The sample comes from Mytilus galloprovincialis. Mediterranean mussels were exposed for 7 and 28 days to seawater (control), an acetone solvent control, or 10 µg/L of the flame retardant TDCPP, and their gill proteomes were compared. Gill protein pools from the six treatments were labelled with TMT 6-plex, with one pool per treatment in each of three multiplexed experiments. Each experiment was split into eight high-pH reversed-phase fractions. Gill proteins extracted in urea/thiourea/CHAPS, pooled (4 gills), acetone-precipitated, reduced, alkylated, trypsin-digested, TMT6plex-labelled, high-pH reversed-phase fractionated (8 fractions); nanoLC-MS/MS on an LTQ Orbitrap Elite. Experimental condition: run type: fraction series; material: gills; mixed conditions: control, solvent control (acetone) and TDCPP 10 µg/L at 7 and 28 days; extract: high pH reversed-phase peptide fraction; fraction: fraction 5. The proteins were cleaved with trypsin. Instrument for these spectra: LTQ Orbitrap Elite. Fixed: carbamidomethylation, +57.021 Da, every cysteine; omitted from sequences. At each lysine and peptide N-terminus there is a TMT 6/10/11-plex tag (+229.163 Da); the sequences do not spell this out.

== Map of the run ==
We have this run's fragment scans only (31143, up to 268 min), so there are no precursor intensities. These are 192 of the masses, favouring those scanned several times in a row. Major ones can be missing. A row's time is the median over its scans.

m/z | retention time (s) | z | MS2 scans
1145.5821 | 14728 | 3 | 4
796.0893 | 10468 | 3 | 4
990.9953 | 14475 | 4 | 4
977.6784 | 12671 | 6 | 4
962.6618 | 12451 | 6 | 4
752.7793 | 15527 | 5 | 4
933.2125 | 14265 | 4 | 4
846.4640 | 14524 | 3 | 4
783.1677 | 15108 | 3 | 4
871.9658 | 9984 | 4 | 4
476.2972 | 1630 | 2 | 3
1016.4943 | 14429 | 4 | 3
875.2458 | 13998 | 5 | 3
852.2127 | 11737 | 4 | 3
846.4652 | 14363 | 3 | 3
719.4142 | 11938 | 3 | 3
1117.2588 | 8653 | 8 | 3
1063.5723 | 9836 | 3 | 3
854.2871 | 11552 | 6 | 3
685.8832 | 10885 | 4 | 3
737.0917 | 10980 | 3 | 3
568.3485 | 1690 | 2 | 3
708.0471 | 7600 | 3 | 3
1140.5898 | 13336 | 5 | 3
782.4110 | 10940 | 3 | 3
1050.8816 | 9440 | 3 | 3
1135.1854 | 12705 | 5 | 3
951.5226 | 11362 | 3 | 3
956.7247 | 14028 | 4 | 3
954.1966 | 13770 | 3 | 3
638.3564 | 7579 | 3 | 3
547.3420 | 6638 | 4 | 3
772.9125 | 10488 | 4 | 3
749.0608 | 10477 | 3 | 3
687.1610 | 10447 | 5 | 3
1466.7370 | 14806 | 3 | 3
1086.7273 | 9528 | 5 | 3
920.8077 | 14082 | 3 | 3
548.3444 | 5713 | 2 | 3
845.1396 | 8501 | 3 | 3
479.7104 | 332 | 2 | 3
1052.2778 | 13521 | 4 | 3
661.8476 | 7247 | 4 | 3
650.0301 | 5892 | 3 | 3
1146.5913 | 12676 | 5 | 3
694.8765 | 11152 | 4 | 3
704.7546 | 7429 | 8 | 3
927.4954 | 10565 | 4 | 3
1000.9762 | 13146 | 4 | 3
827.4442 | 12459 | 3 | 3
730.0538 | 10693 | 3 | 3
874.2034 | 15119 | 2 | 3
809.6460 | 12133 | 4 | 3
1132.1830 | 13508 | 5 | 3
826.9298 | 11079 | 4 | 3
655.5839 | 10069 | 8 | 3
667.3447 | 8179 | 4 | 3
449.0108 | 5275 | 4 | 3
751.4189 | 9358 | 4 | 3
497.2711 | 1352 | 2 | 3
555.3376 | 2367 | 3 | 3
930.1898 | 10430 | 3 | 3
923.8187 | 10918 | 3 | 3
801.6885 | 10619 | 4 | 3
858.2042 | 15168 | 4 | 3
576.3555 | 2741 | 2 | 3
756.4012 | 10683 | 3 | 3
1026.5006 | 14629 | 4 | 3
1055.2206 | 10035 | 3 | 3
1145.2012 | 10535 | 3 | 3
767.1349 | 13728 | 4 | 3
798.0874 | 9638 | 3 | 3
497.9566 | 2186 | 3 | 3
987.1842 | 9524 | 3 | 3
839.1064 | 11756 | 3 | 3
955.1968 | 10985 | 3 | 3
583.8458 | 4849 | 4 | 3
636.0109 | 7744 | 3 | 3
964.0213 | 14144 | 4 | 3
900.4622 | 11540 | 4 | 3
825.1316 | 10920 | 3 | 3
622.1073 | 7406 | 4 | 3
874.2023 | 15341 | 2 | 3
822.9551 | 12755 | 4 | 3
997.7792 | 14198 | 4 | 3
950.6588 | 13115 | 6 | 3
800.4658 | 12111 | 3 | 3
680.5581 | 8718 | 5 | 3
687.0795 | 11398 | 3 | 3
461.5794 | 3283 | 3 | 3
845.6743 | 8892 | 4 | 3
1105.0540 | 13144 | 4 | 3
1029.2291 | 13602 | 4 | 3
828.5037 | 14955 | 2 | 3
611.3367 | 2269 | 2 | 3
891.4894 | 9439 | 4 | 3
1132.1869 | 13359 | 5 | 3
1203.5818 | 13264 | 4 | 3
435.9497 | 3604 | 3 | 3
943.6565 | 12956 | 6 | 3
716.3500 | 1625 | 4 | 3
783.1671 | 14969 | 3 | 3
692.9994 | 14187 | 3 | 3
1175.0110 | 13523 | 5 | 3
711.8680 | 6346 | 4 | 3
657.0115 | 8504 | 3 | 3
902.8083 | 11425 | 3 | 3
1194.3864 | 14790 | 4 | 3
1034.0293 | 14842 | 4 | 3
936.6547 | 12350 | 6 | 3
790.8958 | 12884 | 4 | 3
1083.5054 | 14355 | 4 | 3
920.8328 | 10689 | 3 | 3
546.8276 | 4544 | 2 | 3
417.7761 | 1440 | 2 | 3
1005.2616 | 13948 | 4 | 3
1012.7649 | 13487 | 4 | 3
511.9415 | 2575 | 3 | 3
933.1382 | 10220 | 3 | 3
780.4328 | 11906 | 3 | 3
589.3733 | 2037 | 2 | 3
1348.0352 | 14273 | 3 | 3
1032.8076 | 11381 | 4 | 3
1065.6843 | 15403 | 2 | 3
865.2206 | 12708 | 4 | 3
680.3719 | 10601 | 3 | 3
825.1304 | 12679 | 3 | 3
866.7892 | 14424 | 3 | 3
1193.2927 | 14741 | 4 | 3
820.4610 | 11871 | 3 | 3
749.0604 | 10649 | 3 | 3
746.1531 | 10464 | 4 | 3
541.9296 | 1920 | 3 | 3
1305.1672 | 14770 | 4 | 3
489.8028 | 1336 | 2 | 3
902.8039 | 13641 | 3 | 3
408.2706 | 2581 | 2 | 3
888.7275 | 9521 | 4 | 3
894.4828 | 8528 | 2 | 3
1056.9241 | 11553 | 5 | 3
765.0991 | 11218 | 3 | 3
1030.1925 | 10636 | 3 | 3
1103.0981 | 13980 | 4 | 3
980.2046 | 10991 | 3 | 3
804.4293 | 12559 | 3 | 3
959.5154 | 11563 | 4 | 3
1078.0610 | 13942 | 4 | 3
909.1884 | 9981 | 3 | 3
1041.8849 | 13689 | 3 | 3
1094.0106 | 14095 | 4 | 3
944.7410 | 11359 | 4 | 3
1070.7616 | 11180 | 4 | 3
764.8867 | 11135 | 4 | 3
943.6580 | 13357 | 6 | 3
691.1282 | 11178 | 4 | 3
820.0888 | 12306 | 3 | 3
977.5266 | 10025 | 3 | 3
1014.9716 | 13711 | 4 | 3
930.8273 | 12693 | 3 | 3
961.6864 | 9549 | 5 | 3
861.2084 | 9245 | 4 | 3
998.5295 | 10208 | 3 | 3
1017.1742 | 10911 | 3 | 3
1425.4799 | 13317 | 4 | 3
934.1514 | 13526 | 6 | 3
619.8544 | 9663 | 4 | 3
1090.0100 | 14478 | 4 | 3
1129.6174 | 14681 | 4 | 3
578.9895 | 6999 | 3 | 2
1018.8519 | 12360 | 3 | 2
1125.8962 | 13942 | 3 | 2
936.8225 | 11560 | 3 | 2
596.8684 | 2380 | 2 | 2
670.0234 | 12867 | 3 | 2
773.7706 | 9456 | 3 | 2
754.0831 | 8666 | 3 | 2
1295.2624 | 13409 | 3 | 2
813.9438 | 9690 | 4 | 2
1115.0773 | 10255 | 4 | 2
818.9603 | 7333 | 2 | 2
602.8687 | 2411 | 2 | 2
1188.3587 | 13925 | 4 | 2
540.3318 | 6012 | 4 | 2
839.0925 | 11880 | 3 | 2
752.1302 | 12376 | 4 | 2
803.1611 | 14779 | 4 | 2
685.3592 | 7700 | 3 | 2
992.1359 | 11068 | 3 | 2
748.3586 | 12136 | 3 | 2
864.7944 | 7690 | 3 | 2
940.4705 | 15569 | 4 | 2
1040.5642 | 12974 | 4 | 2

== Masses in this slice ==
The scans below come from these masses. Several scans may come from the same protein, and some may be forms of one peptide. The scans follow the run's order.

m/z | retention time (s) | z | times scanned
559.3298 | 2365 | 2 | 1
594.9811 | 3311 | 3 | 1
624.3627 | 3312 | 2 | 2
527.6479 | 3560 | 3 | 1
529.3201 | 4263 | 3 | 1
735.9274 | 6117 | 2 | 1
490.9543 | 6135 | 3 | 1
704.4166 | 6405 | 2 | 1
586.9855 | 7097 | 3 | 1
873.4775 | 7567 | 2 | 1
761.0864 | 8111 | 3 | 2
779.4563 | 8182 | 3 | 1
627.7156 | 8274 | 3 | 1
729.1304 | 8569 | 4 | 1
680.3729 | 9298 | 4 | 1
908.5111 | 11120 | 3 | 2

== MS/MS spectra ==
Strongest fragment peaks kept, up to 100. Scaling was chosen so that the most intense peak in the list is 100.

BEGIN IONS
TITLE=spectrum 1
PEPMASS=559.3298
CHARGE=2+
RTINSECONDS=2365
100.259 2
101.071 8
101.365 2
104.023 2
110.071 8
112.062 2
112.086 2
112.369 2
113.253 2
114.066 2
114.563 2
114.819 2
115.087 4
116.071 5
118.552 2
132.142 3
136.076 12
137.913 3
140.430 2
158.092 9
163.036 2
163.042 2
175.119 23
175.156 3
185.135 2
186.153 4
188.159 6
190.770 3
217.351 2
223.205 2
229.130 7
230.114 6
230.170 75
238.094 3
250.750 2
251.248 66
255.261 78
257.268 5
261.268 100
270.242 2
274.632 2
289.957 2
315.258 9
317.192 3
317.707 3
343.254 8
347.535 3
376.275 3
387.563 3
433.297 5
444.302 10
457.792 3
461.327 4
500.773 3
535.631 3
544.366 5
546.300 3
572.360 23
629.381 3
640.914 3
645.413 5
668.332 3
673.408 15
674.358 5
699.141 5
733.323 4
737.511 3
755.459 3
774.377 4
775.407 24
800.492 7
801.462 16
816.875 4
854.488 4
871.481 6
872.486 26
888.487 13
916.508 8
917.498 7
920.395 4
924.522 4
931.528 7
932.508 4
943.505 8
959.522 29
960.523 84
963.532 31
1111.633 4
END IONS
Best candidate: LTQTQAAR (0.80)
Source protein: VWFA domain-containing protein (MGAL_10B019110, A0A8B6EJR9), if the peptide is right
Labelled peaks: y1 (175.119) | y3 (317.192) | y5 (546.300) | y6 (674.358) | y7 (775.407) | b1 (343.254) | b2 (444.302) | b3 (572.360) | b4 (673.408) | b5 (801.462) | y1-NH3 (158.092) | y2-NH3 (229.130) | b6-H2O (854.488) | a1 (315.258) | a3 (544.366) | a4 (645.413) | Imm-Q (101.071) | Imm-R-NH3 (112.086) | intact tag (230.170)

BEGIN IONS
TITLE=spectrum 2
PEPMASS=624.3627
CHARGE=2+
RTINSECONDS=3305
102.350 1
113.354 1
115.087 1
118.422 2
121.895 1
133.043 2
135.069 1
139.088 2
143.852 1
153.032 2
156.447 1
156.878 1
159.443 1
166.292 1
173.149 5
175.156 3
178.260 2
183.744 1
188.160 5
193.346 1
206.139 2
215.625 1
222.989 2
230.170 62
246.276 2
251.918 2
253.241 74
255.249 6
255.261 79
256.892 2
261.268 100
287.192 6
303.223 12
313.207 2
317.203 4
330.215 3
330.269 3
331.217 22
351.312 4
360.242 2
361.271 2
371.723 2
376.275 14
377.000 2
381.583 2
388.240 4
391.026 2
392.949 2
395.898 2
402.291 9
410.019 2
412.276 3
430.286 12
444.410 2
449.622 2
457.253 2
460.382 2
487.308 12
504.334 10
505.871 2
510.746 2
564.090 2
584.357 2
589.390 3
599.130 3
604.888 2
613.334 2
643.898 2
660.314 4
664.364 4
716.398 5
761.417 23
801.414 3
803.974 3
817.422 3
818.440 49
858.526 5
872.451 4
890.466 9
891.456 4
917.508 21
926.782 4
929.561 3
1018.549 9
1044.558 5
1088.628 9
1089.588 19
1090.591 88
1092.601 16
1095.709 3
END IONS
Best candidate: TVGPCQK (0.99)
Source protein: Molecular chaperone DnaK (MGAL_10B029984, A0A8B6FW92)
Labelled peaks: y1 (376.275) | y2 (504.334) | y3 (664.364) | y4 (761.417) | y5 (818.440) | y6 (917.508) | b1 (331.217) | b2 (430.286) | b3 (487.308) | b4 (584.357) | b6 (872.451) | y5-NH3 (801.414) | b2-H2O (412.276) | a1 (303.223) | a2 (402.291) | Imm-C(cam) (133.043) | intact tag (230.170)

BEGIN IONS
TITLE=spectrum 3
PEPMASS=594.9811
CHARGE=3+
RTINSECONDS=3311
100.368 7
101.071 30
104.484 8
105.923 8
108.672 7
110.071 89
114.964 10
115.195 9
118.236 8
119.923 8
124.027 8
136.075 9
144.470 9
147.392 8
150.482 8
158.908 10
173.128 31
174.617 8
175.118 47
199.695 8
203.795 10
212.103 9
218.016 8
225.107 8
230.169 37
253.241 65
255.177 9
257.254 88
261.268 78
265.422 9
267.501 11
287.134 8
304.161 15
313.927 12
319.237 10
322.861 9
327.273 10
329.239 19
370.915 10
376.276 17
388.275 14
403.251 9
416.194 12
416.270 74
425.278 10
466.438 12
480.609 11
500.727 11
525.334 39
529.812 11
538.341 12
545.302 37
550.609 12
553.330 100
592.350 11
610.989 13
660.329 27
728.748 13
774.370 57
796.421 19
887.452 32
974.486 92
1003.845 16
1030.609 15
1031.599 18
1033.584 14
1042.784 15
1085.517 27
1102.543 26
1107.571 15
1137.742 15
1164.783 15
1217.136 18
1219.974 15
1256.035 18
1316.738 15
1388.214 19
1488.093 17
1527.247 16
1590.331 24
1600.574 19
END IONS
Best candidate: VSHQQSLNDQLER (0.99)
Source protein: Coiled-coil domain-containing protein 41 (MGAL_10B062091, A0A8B6HK55)
Labelled peaks: y1 (175.118) | y2 (304.161) | y4 (545.302) | y5 (660.329) | y6 (774.370) | y7 (887.452) | y8 (974.486) | y9 (1102.543) | b1 (329.239) | b2 (416.270) | b3 (553.330) | y2-NH3 (287.134) | y9-NH3 (1085.517) | a2 (388.275) | a3 (525.334) | Imm-Q (101.071) | Imm-H (110.071) | intact tag (230.169)

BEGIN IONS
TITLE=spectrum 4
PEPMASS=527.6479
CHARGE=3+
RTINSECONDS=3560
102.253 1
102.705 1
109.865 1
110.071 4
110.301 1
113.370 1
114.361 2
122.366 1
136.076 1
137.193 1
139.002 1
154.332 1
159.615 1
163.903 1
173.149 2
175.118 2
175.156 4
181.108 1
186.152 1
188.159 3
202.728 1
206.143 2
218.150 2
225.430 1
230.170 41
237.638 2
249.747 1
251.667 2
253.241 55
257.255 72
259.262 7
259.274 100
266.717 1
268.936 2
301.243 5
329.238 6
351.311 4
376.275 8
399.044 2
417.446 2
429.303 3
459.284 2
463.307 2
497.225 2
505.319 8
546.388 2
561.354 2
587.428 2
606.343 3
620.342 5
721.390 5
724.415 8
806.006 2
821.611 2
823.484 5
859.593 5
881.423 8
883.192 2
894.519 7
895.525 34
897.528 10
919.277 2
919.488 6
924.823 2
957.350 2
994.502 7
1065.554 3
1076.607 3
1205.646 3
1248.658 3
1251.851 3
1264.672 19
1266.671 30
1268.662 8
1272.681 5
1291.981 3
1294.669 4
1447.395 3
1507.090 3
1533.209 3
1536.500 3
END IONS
Best candidate: KLCTDEK (0.90)
Source protein: Integrin beta 1 (MGAL_10B078664, A0A8B6HA96)
Labelled peaks: y1 (376.275) | y2 (505.319) | y3 (620.342) | y4 (721.390) | y5 (881.423) | y6 (994.502) | b1 (587.428) | b5 (1076.607) | b6 (1205.646) | intact tag (230.170)

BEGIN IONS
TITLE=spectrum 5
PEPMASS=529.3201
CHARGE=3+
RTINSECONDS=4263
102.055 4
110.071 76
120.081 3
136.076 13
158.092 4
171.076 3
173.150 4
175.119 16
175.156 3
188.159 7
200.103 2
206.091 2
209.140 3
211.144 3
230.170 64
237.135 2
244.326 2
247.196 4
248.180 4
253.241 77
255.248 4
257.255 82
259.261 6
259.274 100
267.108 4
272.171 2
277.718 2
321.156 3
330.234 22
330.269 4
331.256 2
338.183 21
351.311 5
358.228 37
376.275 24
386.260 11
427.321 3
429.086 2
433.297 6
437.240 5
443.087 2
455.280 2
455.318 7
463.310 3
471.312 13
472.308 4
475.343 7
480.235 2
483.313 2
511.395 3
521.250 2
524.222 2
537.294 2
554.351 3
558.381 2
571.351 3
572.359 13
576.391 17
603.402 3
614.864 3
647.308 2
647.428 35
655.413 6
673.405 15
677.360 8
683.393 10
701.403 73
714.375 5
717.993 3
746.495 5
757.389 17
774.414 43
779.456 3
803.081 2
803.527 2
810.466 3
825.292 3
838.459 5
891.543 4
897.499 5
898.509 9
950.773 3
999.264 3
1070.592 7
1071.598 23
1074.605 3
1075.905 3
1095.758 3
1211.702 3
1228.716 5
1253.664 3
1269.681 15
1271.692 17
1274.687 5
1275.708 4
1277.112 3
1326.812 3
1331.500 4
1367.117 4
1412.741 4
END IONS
Best candidate: QITEHVATVK isolated at M+2 (0.90)
Source protein: Coiled-coil domain-containing protein 41 (MGAL_10B062091, A0A8B6HK55)
Labelled peaks: y1 (376.275) | y2 (475.343) | y3 (576.391) | y4 (647.428) | y5 (746.495) | b1 (358.228) | b2 (471.312) | b3 (572.359) | b4 (701.403) | b5 (838.459) | y3-H2O (558.381) | b3-H2O (554.351) | b4-H2O (683.393) | a1 (330.234) | a4 (673.405) | a5 (810.466) | Imm-E (102.055) | Imm-H (110.071) | intact tag (230.170)

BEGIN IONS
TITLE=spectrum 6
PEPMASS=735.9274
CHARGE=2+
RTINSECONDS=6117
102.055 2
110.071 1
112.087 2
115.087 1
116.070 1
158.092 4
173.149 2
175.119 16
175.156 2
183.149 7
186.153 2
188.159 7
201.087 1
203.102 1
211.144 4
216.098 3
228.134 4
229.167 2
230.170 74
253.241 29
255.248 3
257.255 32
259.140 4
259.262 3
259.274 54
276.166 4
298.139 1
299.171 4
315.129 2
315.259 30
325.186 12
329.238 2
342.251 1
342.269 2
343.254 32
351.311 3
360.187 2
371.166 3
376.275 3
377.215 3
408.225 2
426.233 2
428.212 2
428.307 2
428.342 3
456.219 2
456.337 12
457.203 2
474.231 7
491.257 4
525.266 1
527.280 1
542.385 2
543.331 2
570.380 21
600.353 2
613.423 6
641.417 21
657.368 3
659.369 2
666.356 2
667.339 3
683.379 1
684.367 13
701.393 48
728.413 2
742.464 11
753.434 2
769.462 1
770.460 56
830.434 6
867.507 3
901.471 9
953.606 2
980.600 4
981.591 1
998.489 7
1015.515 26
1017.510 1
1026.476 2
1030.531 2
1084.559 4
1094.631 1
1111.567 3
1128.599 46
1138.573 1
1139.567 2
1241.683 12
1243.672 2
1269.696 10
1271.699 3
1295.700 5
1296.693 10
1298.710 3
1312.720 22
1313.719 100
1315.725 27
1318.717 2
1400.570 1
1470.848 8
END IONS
Best candidate: IINAEPINTTR (0.99)
Source protein: phenylalanine--tRNA ligase (MGAL_10B027960, A0A8B6EBF2)
Labelled peaks: y1 (175.119) | y2 (276.166) | y3 (377.215) | y4 (491.257) | y6 (701.393) | y7 (830.434) | y8 (901.471) | y9 (1015.515) | y10 (1128.599) | b1 (343.254) | b2 (456.337) | b3 (570.380) | b4 (641.417) | b5 (770.460) | b6 (867.507) | b7 (980.600) | b8 (1094.631) | y1-NH3 (158.092) | y2-NH3 (259.140) | y3-NH3 (360.187) | y4-NH3 (474.231) | y6-H2O (683.379) | y6-NH3 (684.367) | y9-NH3 (998.489) | y10-NH3 (1111.567) | b5-NH3 (753.434) | a1 (315.259) | a2 (428.342) | a3 (542.385) | a4 (613.423) | a5 (742.464) | precursor (1470.848) | int(PI-CO) (183.149) | int(AE) (201.087) | int(TT) (203.102) | int(PI) (211.144) | int(NT) (216.098) | int(IN) (228.134) | int(AEP) (298.139) | int(INA) (299.171) | int(NAE) (315.129) | int(PIN) (325.186) | int(PINT) (426.233) | int(INAE) (428.212) | int(PINTT) (527.280) | Imm-E (102.055) | Imm-R-NH3 (112.087) | intact tag (230.170)

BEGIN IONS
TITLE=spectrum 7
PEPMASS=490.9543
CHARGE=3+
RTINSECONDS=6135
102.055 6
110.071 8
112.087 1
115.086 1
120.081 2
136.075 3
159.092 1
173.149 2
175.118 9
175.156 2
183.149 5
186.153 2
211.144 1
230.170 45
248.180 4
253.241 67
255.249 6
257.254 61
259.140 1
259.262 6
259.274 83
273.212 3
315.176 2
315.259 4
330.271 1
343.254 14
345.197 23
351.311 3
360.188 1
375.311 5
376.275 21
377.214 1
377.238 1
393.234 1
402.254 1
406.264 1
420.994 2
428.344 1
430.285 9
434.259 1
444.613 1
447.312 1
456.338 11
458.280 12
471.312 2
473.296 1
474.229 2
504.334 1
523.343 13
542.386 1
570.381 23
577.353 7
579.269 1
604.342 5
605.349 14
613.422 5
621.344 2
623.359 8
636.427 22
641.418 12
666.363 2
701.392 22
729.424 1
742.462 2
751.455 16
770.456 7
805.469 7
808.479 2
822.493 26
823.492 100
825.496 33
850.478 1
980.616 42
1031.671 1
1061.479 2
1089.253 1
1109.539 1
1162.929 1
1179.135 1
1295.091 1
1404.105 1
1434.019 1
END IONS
The same neutral mass as scan 6, in a different charge state and at about the same time. The peaks in common include that scan's b1, b2, b3, b4, b5, y1, y3 and y6.
Best candidate: IINAEPINTTR (0.99)
Source protein: phenylalanine--tRNA ligase (MGAL_10B027960, A0A8B6EBF2)
Labelled peaks: y1 (175.118) | y3 (377.214) | y5 (604.342) | y6 (701.392) | b1 (343.254) | b2 (456.338) | b3 (570.381) | b4 (641.418) | b5 (770.456) | y2-NH3 (259.140) | y3-NH3 (360.188) | y4-NH3 (474.229) | a1 (315.259) | a2 (428.344) | a3 (542.386) | a4 (613.422) | a5 (742.462) | Imm-E (102.055) | Imm-R-NH3 (112.087) | intact tag (230.170)

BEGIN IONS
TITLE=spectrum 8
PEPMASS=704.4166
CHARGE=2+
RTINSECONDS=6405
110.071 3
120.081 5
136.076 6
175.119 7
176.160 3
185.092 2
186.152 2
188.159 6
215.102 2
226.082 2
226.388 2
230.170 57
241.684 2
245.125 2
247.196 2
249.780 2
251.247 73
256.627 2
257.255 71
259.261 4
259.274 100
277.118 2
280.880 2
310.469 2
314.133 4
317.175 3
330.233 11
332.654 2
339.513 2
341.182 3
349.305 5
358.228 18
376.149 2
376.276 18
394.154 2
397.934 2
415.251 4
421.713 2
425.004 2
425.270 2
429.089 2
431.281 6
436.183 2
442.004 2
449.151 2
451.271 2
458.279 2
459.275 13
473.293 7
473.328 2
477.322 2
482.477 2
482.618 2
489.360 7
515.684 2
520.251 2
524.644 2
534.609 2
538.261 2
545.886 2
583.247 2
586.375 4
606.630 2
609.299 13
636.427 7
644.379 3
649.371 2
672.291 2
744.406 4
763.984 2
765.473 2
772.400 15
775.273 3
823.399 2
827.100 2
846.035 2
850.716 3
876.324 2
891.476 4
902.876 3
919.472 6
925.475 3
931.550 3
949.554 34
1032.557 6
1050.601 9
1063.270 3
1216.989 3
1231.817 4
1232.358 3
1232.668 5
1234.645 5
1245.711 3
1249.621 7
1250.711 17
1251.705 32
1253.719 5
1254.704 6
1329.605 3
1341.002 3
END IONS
Best candidate: QTPSEFLK (0.80)
Source protein: U6 snRNA-associated Sm-like protein LSm6 (MGAL_10B008261, A0A8B6ECC5), if the peptide is right
Labelled peaks: y1 (376.276) | y2 (489.360) | y3 (636.427) | y4 (765.473) | y6 (949.554) | y7 (1050.601) | b1 (358.228) | b2 (459.275) | b5 (772.400) | b6 (919.472) | b7 (1032.557) | y6-H2O (931.550) | a1 (330.233) | a2 (431.281) | a5 (744.406) | a6 (891.476) | int(PSE) (314.133) | Imm-F (120.081) | intact tag (230.170)

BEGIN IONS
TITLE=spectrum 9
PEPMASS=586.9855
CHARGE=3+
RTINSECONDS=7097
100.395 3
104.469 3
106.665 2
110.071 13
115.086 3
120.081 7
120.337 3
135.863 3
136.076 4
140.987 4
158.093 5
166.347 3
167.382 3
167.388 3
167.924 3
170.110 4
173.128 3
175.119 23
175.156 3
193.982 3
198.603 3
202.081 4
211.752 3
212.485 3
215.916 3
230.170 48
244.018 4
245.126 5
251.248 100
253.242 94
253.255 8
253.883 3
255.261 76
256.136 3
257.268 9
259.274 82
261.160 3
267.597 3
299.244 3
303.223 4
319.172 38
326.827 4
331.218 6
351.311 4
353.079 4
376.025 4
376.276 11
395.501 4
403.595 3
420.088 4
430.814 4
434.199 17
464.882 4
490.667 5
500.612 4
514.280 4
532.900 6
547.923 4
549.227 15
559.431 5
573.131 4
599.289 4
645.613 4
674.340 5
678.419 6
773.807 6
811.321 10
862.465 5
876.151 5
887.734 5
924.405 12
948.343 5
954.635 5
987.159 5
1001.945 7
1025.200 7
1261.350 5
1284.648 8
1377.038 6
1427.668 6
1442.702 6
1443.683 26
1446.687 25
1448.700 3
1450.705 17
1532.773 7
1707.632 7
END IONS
Best candidate: TFKIFDDDGSR (0.99)
Source protein: EF-hand domain-containing protein (AM593_08310, A0A3R5Q145)
Labelled peaks: y1 (175.119) | y3 (319.172) | y4 (434.199) | y5 (549.227) | y7 (811.321) | y8 (924.405) | b1 (331.218) | y1-NH3 (158.093) | y2-NH3 (245.126) | a1 (303.223) | Imm-F (120.081) | intact tag (230.170)

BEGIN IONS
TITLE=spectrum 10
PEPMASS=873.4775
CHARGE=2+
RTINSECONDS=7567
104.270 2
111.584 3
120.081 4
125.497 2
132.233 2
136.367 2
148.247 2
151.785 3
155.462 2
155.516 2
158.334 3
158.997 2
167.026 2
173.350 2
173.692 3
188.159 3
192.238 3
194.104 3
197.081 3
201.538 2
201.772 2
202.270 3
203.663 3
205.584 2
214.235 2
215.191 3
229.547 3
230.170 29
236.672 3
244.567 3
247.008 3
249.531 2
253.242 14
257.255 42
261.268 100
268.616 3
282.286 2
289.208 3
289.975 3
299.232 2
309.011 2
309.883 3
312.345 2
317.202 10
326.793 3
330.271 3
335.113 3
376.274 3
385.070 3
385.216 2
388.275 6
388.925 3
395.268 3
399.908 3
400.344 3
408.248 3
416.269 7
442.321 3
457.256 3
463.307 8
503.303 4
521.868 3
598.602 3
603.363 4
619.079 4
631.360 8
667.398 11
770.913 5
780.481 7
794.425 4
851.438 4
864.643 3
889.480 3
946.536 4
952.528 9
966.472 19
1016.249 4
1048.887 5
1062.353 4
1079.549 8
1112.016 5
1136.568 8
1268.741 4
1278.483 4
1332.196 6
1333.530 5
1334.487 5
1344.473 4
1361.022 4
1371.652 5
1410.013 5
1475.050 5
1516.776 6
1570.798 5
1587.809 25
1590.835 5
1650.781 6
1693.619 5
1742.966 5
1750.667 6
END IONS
Best candidate: SVSQYGDIGFSK (0.99)
Source protein: phenylalanine--tRNA ligase (MGAL_10B027960, A0A8B6EBF2)
Labelled peaks: y1 (376.274) | y2 (463.307) | y4 (667.398) | y5 (780.481) | y7 (952.528) | b1 (317.202) | b2 (416.269) | b3 (503.303) | b4 (631.360) | b5 (794.425) | b6 (851.438) | b7 (966.472) | b8 (1079.549) | b9 (1136.568) | a1 (289.208) | a2 (388.275) | a4 (603.363) | Imm-F (120.081) | intact tag (230.170)

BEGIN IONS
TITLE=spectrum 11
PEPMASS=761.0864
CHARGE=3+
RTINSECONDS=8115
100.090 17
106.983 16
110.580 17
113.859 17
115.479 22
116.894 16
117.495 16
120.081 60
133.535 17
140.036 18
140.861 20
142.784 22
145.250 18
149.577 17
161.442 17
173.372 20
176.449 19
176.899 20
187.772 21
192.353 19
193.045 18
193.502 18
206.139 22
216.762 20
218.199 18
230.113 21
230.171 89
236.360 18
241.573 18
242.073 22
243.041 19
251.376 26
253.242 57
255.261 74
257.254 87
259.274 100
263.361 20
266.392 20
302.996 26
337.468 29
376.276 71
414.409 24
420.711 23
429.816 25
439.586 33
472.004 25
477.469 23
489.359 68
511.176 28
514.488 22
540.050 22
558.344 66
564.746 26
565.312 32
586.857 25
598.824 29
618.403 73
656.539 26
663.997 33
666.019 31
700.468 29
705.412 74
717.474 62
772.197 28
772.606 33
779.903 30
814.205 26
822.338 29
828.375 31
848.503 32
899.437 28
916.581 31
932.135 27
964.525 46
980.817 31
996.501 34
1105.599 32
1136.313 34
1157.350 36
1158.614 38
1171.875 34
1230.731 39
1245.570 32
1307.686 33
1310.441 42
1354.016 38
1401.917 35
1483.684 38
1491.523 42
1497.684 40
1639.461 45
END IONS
Best candidate: SQIFSTAADGQTQVEIK (0.90)
Source protein: Molecular chaperone DnaK (MGAL_10B029984, A0A8B6FW92)
Labelled peaks: y1 (376.276) | y2 (489.359) | y3 (618.403) | y4 (717.474) | b3 (558.344) | b4 (705.412) | b7 (964.525) | Imm-F (120.081) | intact tag (230.171)

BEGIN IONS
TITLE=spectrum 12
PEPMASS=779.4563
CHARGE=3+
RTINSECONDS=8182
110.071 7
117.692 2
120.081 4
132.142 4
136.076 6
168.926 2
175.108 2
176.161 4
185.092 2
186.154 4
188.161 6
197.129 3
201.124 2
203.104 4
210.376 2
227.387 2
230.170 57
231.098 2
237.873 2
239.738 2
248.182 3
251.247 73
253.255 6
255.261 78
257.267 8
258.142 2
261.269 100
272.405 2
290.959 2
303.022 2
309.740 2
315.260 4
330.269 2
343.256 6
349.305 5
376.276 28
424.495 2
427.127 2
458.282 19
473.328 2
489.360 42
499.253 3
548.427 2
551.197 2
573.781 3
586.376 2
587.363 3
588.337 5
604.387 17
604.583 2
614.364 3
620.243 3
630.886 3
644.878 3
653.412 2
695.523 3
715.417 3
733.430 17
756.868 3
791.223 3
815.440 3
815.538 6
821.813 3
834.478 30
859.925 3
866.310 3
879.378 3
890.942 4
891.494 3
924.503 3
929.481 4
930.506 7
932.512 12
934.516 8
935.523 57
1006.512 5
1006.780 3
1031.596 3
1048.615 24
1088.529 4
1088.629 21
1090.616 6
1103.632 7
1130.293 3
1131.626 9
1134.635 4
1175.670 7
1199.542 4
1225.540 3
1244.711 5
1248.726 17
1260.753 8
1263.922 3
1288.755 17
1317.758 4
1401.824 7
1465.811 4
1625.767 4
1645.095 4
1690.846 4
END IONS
Best candidate: LDKTGDSLITTEDLK (0.99)
Source protein: EF-hand domain-containing protein (AM593_08310, A0A3R5Q145)
Labelled peaks: y1 (376.276) | y2 (489.360) | y3 (604.387) | y4 (733.430) | y5 (834.478) | y6 (935.523) | y7 (1048.615) | y9 (1248.726) | b1 (343.256) | b2 (458.282) | b3 (815.538) | b6 (1088.629) | b7 (1175.670) | b7^2 (588.337) | b8 (1288.755) | b8^2 (644.878) | b9 (1401.824) | b13^2 (924.503) | y3-H2O (586.376) | y3-NH3 (587.363) | y4-H2O (715.417) | a1 (315.260) | a8 (1260.753) | intact tag (230.170)

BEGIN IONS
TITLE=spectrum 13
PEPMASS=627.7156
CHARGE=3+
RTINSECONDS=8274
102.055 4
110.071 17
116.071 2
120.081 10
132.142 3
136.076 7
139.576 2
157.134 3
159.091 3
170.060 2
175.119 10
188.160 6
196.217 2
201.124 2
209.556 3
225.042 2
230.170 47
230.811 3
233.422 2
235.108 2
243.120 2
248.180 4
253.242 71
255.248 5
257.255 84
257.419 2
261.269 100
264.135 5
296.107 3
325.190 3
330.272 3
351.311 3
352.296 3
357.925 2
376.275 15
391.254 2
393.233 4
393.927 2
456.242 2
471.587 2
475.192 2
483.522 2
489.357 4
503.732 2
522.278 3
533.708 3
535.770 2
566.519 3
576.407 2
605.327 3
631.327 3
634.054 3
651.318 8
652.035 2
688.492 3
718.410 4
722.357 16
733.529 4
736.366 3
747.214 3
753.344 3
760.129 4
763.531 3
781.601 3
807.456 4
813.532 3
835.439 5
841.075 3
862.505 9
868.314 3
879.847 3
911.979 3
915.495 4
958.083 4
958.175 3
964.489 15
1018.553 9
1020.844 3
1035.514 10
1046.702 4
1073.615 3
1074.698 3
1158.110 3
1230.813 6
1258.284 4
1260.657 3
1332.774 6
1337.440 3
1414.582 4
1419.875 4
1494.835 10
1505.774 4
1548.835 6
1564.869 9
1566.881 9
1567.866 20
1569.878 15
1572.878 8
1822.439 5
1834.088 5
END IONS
Best candidate: YEEALEALKK (0.90)
Source protein: Gamma-soluble NSF attachment protein (MGAL_10B070349, A0A8B6CJA8)
Labelled peaks: y1 (376.275) | y2 (733.529) | y5 (1046.702) | y7 (1230.813) | b1 (393.233) | b2 (522.278) | b3 (651.318) | b4 (722.357) | b5 (835.439) | b6 (964.489) | b7 (1035.514) | Imm-E (102.055) | Imm-Y (136.076) | intact tag (230.170)

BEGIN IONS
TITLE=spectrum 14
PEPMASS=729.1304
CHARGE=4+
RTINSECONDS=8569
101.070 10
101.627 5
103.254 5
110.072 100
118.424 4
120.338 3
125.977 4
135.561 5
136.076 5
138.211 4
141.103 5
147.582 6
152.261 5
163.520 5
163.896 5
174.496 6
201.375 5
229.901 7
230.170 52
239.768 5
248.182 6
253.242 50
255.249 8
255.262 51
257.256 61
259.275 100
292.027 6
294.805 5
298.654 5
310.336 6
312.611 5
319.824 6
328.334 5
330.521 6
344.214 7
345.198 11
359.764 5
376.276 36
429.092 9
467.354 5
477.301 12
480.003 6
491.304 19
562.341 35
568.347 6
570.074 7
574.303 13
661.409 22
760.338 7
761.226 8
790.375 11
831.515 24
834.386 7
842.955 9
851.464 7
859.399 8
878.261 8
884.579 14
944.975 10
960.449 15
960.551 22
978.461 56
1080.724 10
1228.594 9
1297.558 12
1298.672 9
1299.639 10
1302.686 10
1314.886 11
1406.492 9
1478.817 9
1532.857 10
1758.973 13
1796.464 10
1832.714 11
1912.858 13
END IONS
Best candidate: NETTDSTHLAEFHQIEGLVADK (0.99)
Source protein: phenylalanine--tRNA ligase (MGAL_10B027960, A0A8B6EBF2)
Labelled peaks: y1 (376.276) | y2 (491.304) | y3 (562.341) | y4 (661.409) | y6 (831.515) | y7 (960.551) | b1 (344.214) | b3 (574.303) | b5 (790.375) | b7 (978.461) | b9 (1228.594) | b10 (1299.639) | b6-H2O (859.399) | b7-H2O (960.449) | Imm-Q (101.070) | Imm-H (110.072) | intact tag (230.170)

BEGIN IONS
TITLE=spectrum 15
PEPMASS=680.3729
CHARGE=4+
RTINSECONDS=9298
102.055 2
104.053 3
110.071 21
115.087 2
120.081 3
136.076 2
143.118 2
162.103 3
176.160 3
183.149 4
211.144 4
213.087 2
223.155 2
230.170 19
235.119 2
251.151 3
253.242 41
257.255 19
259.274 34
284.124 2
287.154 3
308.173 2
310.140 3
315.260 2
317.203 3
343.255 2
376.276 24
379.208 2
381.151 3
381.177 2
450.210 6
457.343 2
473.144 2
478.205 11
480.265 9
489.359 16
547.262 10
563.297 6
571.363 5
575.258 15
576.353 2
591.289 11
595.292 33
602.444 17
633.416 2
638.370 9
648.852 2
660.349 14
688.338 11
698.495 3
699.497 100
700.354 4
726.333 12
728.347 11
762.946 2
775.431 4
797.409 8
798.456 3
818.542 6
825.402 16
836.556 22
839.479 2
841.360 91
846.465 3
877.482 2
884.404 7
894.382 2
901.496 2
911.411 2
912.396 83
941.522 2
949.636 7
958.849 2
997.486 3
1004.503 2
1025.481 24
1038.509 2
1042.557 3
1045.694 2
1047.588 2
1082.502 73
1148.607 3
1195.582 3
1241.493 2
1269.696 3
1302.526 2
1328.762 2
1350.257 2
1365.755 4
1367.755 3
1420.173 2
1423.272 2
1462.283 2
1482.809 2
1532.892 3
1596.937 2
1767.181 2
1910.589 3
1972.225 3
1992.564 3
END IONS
Best candidate: SYDMDALGIPPDAGHLHPLLK (0.99)
Source protein: phenylalanine--tRNA ligase (MGAL_10B027960, A0A8B6EBF2)
Labelled peaks: y1 (376.276) | y2 (489.359) | y3 (602.444) | y4 (699.497) | y5 (836.556) | y6 (949.636) | b1 (317.203) | b2 (480.265) | b3 (595.292) | b4 (726.333) | b5 (841.360) | b6 (912.396) | b7 (1025.481) | b8 (1082.502) | b9 (1195.582) | b6-H2O (894.382) | a6 (884.404) | a7 (997.486) | int(IP-CO) (183.149) | int(IP) (211.144) | int(PD) (213.087) | int(HL-CO) (223.155) | int(HP) (235.119) | int(HL) (251.151) | int(PDA) (284.124) | int(GHL) (308.173) | int(PPD) (310.140) | int(AGHL) (379.208) | int(DAGH) (381.151) | int(PPDA) (381.177) | int(PDAGH) (478.205) | int(PPDAGH) (575.258) | int(PDAGHL) (591.289) | Imm-M (104.053) | Imm-H (110.071) | Imm-Y (136.076) | intact tag (230.170)

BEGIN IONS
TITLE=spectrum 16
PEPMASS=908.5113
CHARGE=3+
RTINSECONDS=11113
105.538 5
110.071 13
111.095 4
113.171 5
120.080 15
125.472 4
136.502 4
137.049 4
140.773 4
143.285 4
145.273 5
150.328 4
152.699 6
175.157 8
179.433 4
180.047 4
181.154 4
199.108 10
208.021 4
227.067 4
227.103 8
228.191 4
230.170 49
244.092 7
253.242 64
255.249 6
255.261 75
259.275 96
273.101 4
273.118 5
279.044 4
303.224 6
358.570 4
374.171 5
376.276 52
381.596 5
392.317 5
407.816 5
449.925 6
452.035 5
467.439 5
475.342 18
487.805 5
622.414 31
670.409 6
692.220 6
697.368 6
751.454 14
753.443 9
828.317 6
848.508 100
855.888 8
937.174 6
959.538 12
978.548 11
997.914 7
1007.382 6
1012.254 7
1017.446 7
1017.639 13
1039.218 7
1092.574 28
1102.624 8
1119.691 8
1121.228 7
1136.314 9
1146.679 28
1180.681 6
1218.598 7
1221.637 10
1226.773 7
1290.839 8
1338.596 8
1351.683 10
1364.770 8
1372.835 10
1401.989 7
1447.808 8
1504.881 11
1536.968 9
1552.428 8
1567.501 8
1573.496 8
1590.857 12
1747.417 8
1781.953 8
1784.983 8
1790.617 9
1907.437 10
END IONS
Best candidate: TSKLEELLMQDEPEFVK (0.99)
Source protein: Uncharacterized protein (MGAL_10B007668, A0A8B6C449)
Labelled peaks: y1 (376.276) | y2 (475.342) | y3 (622.414) | y4 (751.454) | y5 (848.508) | y7 (1092.574) | y9 (1351.683) | b5 (1017.639) | b6 (1146.679) | b8 (1372.835) | y6-H2O (959.538) | a1 (303.224) | int(PEF) (374.171) | Imm-F (120.080) | intact tag (230.170)

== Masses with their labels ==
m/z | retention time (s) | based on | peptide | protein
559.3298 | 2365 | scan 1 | LTQTQAAR (uncertain) | VWFA domain-containing protein (A0A8B6EJR9), if the peptide is right
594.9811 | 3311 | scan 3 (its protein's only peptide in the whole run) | VSHQQSLNDQLER | Coiled-coil domain-containing protein 41 (A0A8B6HK55) (rests on one peptide)
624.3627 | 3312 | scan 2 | TVGPCQK | Molecular chaperone DnaK (A0A8B6FW92)
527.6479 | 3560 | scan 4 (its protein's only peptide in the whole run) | KLCTDEK | Integrin beta 1 (A0A8B6HA96) (rests on one peptide)
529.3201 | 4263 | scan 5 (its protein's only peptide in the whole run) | QITEHVATVK isolated at M+2 | Coiled-coil domain-containing protein 41 (A0A8B6HK55) (rests on one peptide)
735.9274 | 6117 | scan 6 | IINAEPINTTR | phenylalanine--tRNA ligase (A0A8B6EBF2)
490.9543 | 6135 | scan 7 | IINAEPINTTR | phenylalanine--tRNA ligase (A0A8B6EBF2)
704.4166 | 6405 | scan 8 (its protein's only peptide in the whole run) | QTPSEFLK (uncertain) | U6 snRNA-associated Sm-like protein LSm6 (A0A8B6ECC5), if the peptide is right (rests on one peptide)
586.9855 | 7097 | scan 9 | TFKIFDDDGSR | EF-hand domain-containing protein (A0A3R5Q145)
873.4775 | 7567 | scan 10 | SVSQYGDIGFSK | phenylalanine--tRNA ligase (A0A8B6EBF2)
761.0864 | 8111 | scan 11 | SQIFSTAADGQTQVEIK | Molecular chaperone DnaK (A0A8B6FW92)
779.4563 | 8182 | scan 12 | LDKTGDSLITTEDLK | EF-hand domain-containing protein (A0A3R5Q145)
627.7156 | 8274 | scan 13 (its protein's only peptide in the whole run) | YEEALEALKK | Gamma-soluble NSF attachment protein (A0A8B6CJA8) (rests on one peptide)
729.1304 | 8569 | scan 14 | NETTDSTHLAEFHQIEGLVADK | phenylalanine--tRNA ligase (A0A8B6EBF2)
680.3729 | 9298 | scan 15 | SYDMDALGIPPDAGHLHPLLK | phenylalanine--tRNA ligase (A0A8B6EBF2)
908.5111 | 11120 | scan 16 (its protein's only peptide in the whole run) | TSKLEELLMQDEPEFVK | Uncharacterized protein (A0A8B6C449) (rests on one peptide)

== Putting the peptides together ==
- Scans 2 and 11: 2 peptides of Molecular chaperone DnaK (MGAL_10B029984, A0A8B6FW92). These scans cover residues 360-366 and 467-483 of its 695 residues.
- Scans 3 and 5: 2 peptides of Coiled-coil domain-containing protein 41 (MGAL_10B062091, A0A8B6HK55). These scans cover residues 302-311 and 498-510 of its 779 residues.
- Scans 6, 7, 10, 14 and 15: 4 peptides of phenylalanine--tRNA ligase (MGAL_10B027960, A0A8B6EBF2). These scans cover residues 47-57, 94-105, 203-223 and 355-376 of its 496 residues.
- Scans 9 and 12: 2 peptides of EF-hand domain-containing protein (AM593_08310, A0A3R5Q145). These scans cover residues 47-57 and 123-137 of its 181 residues.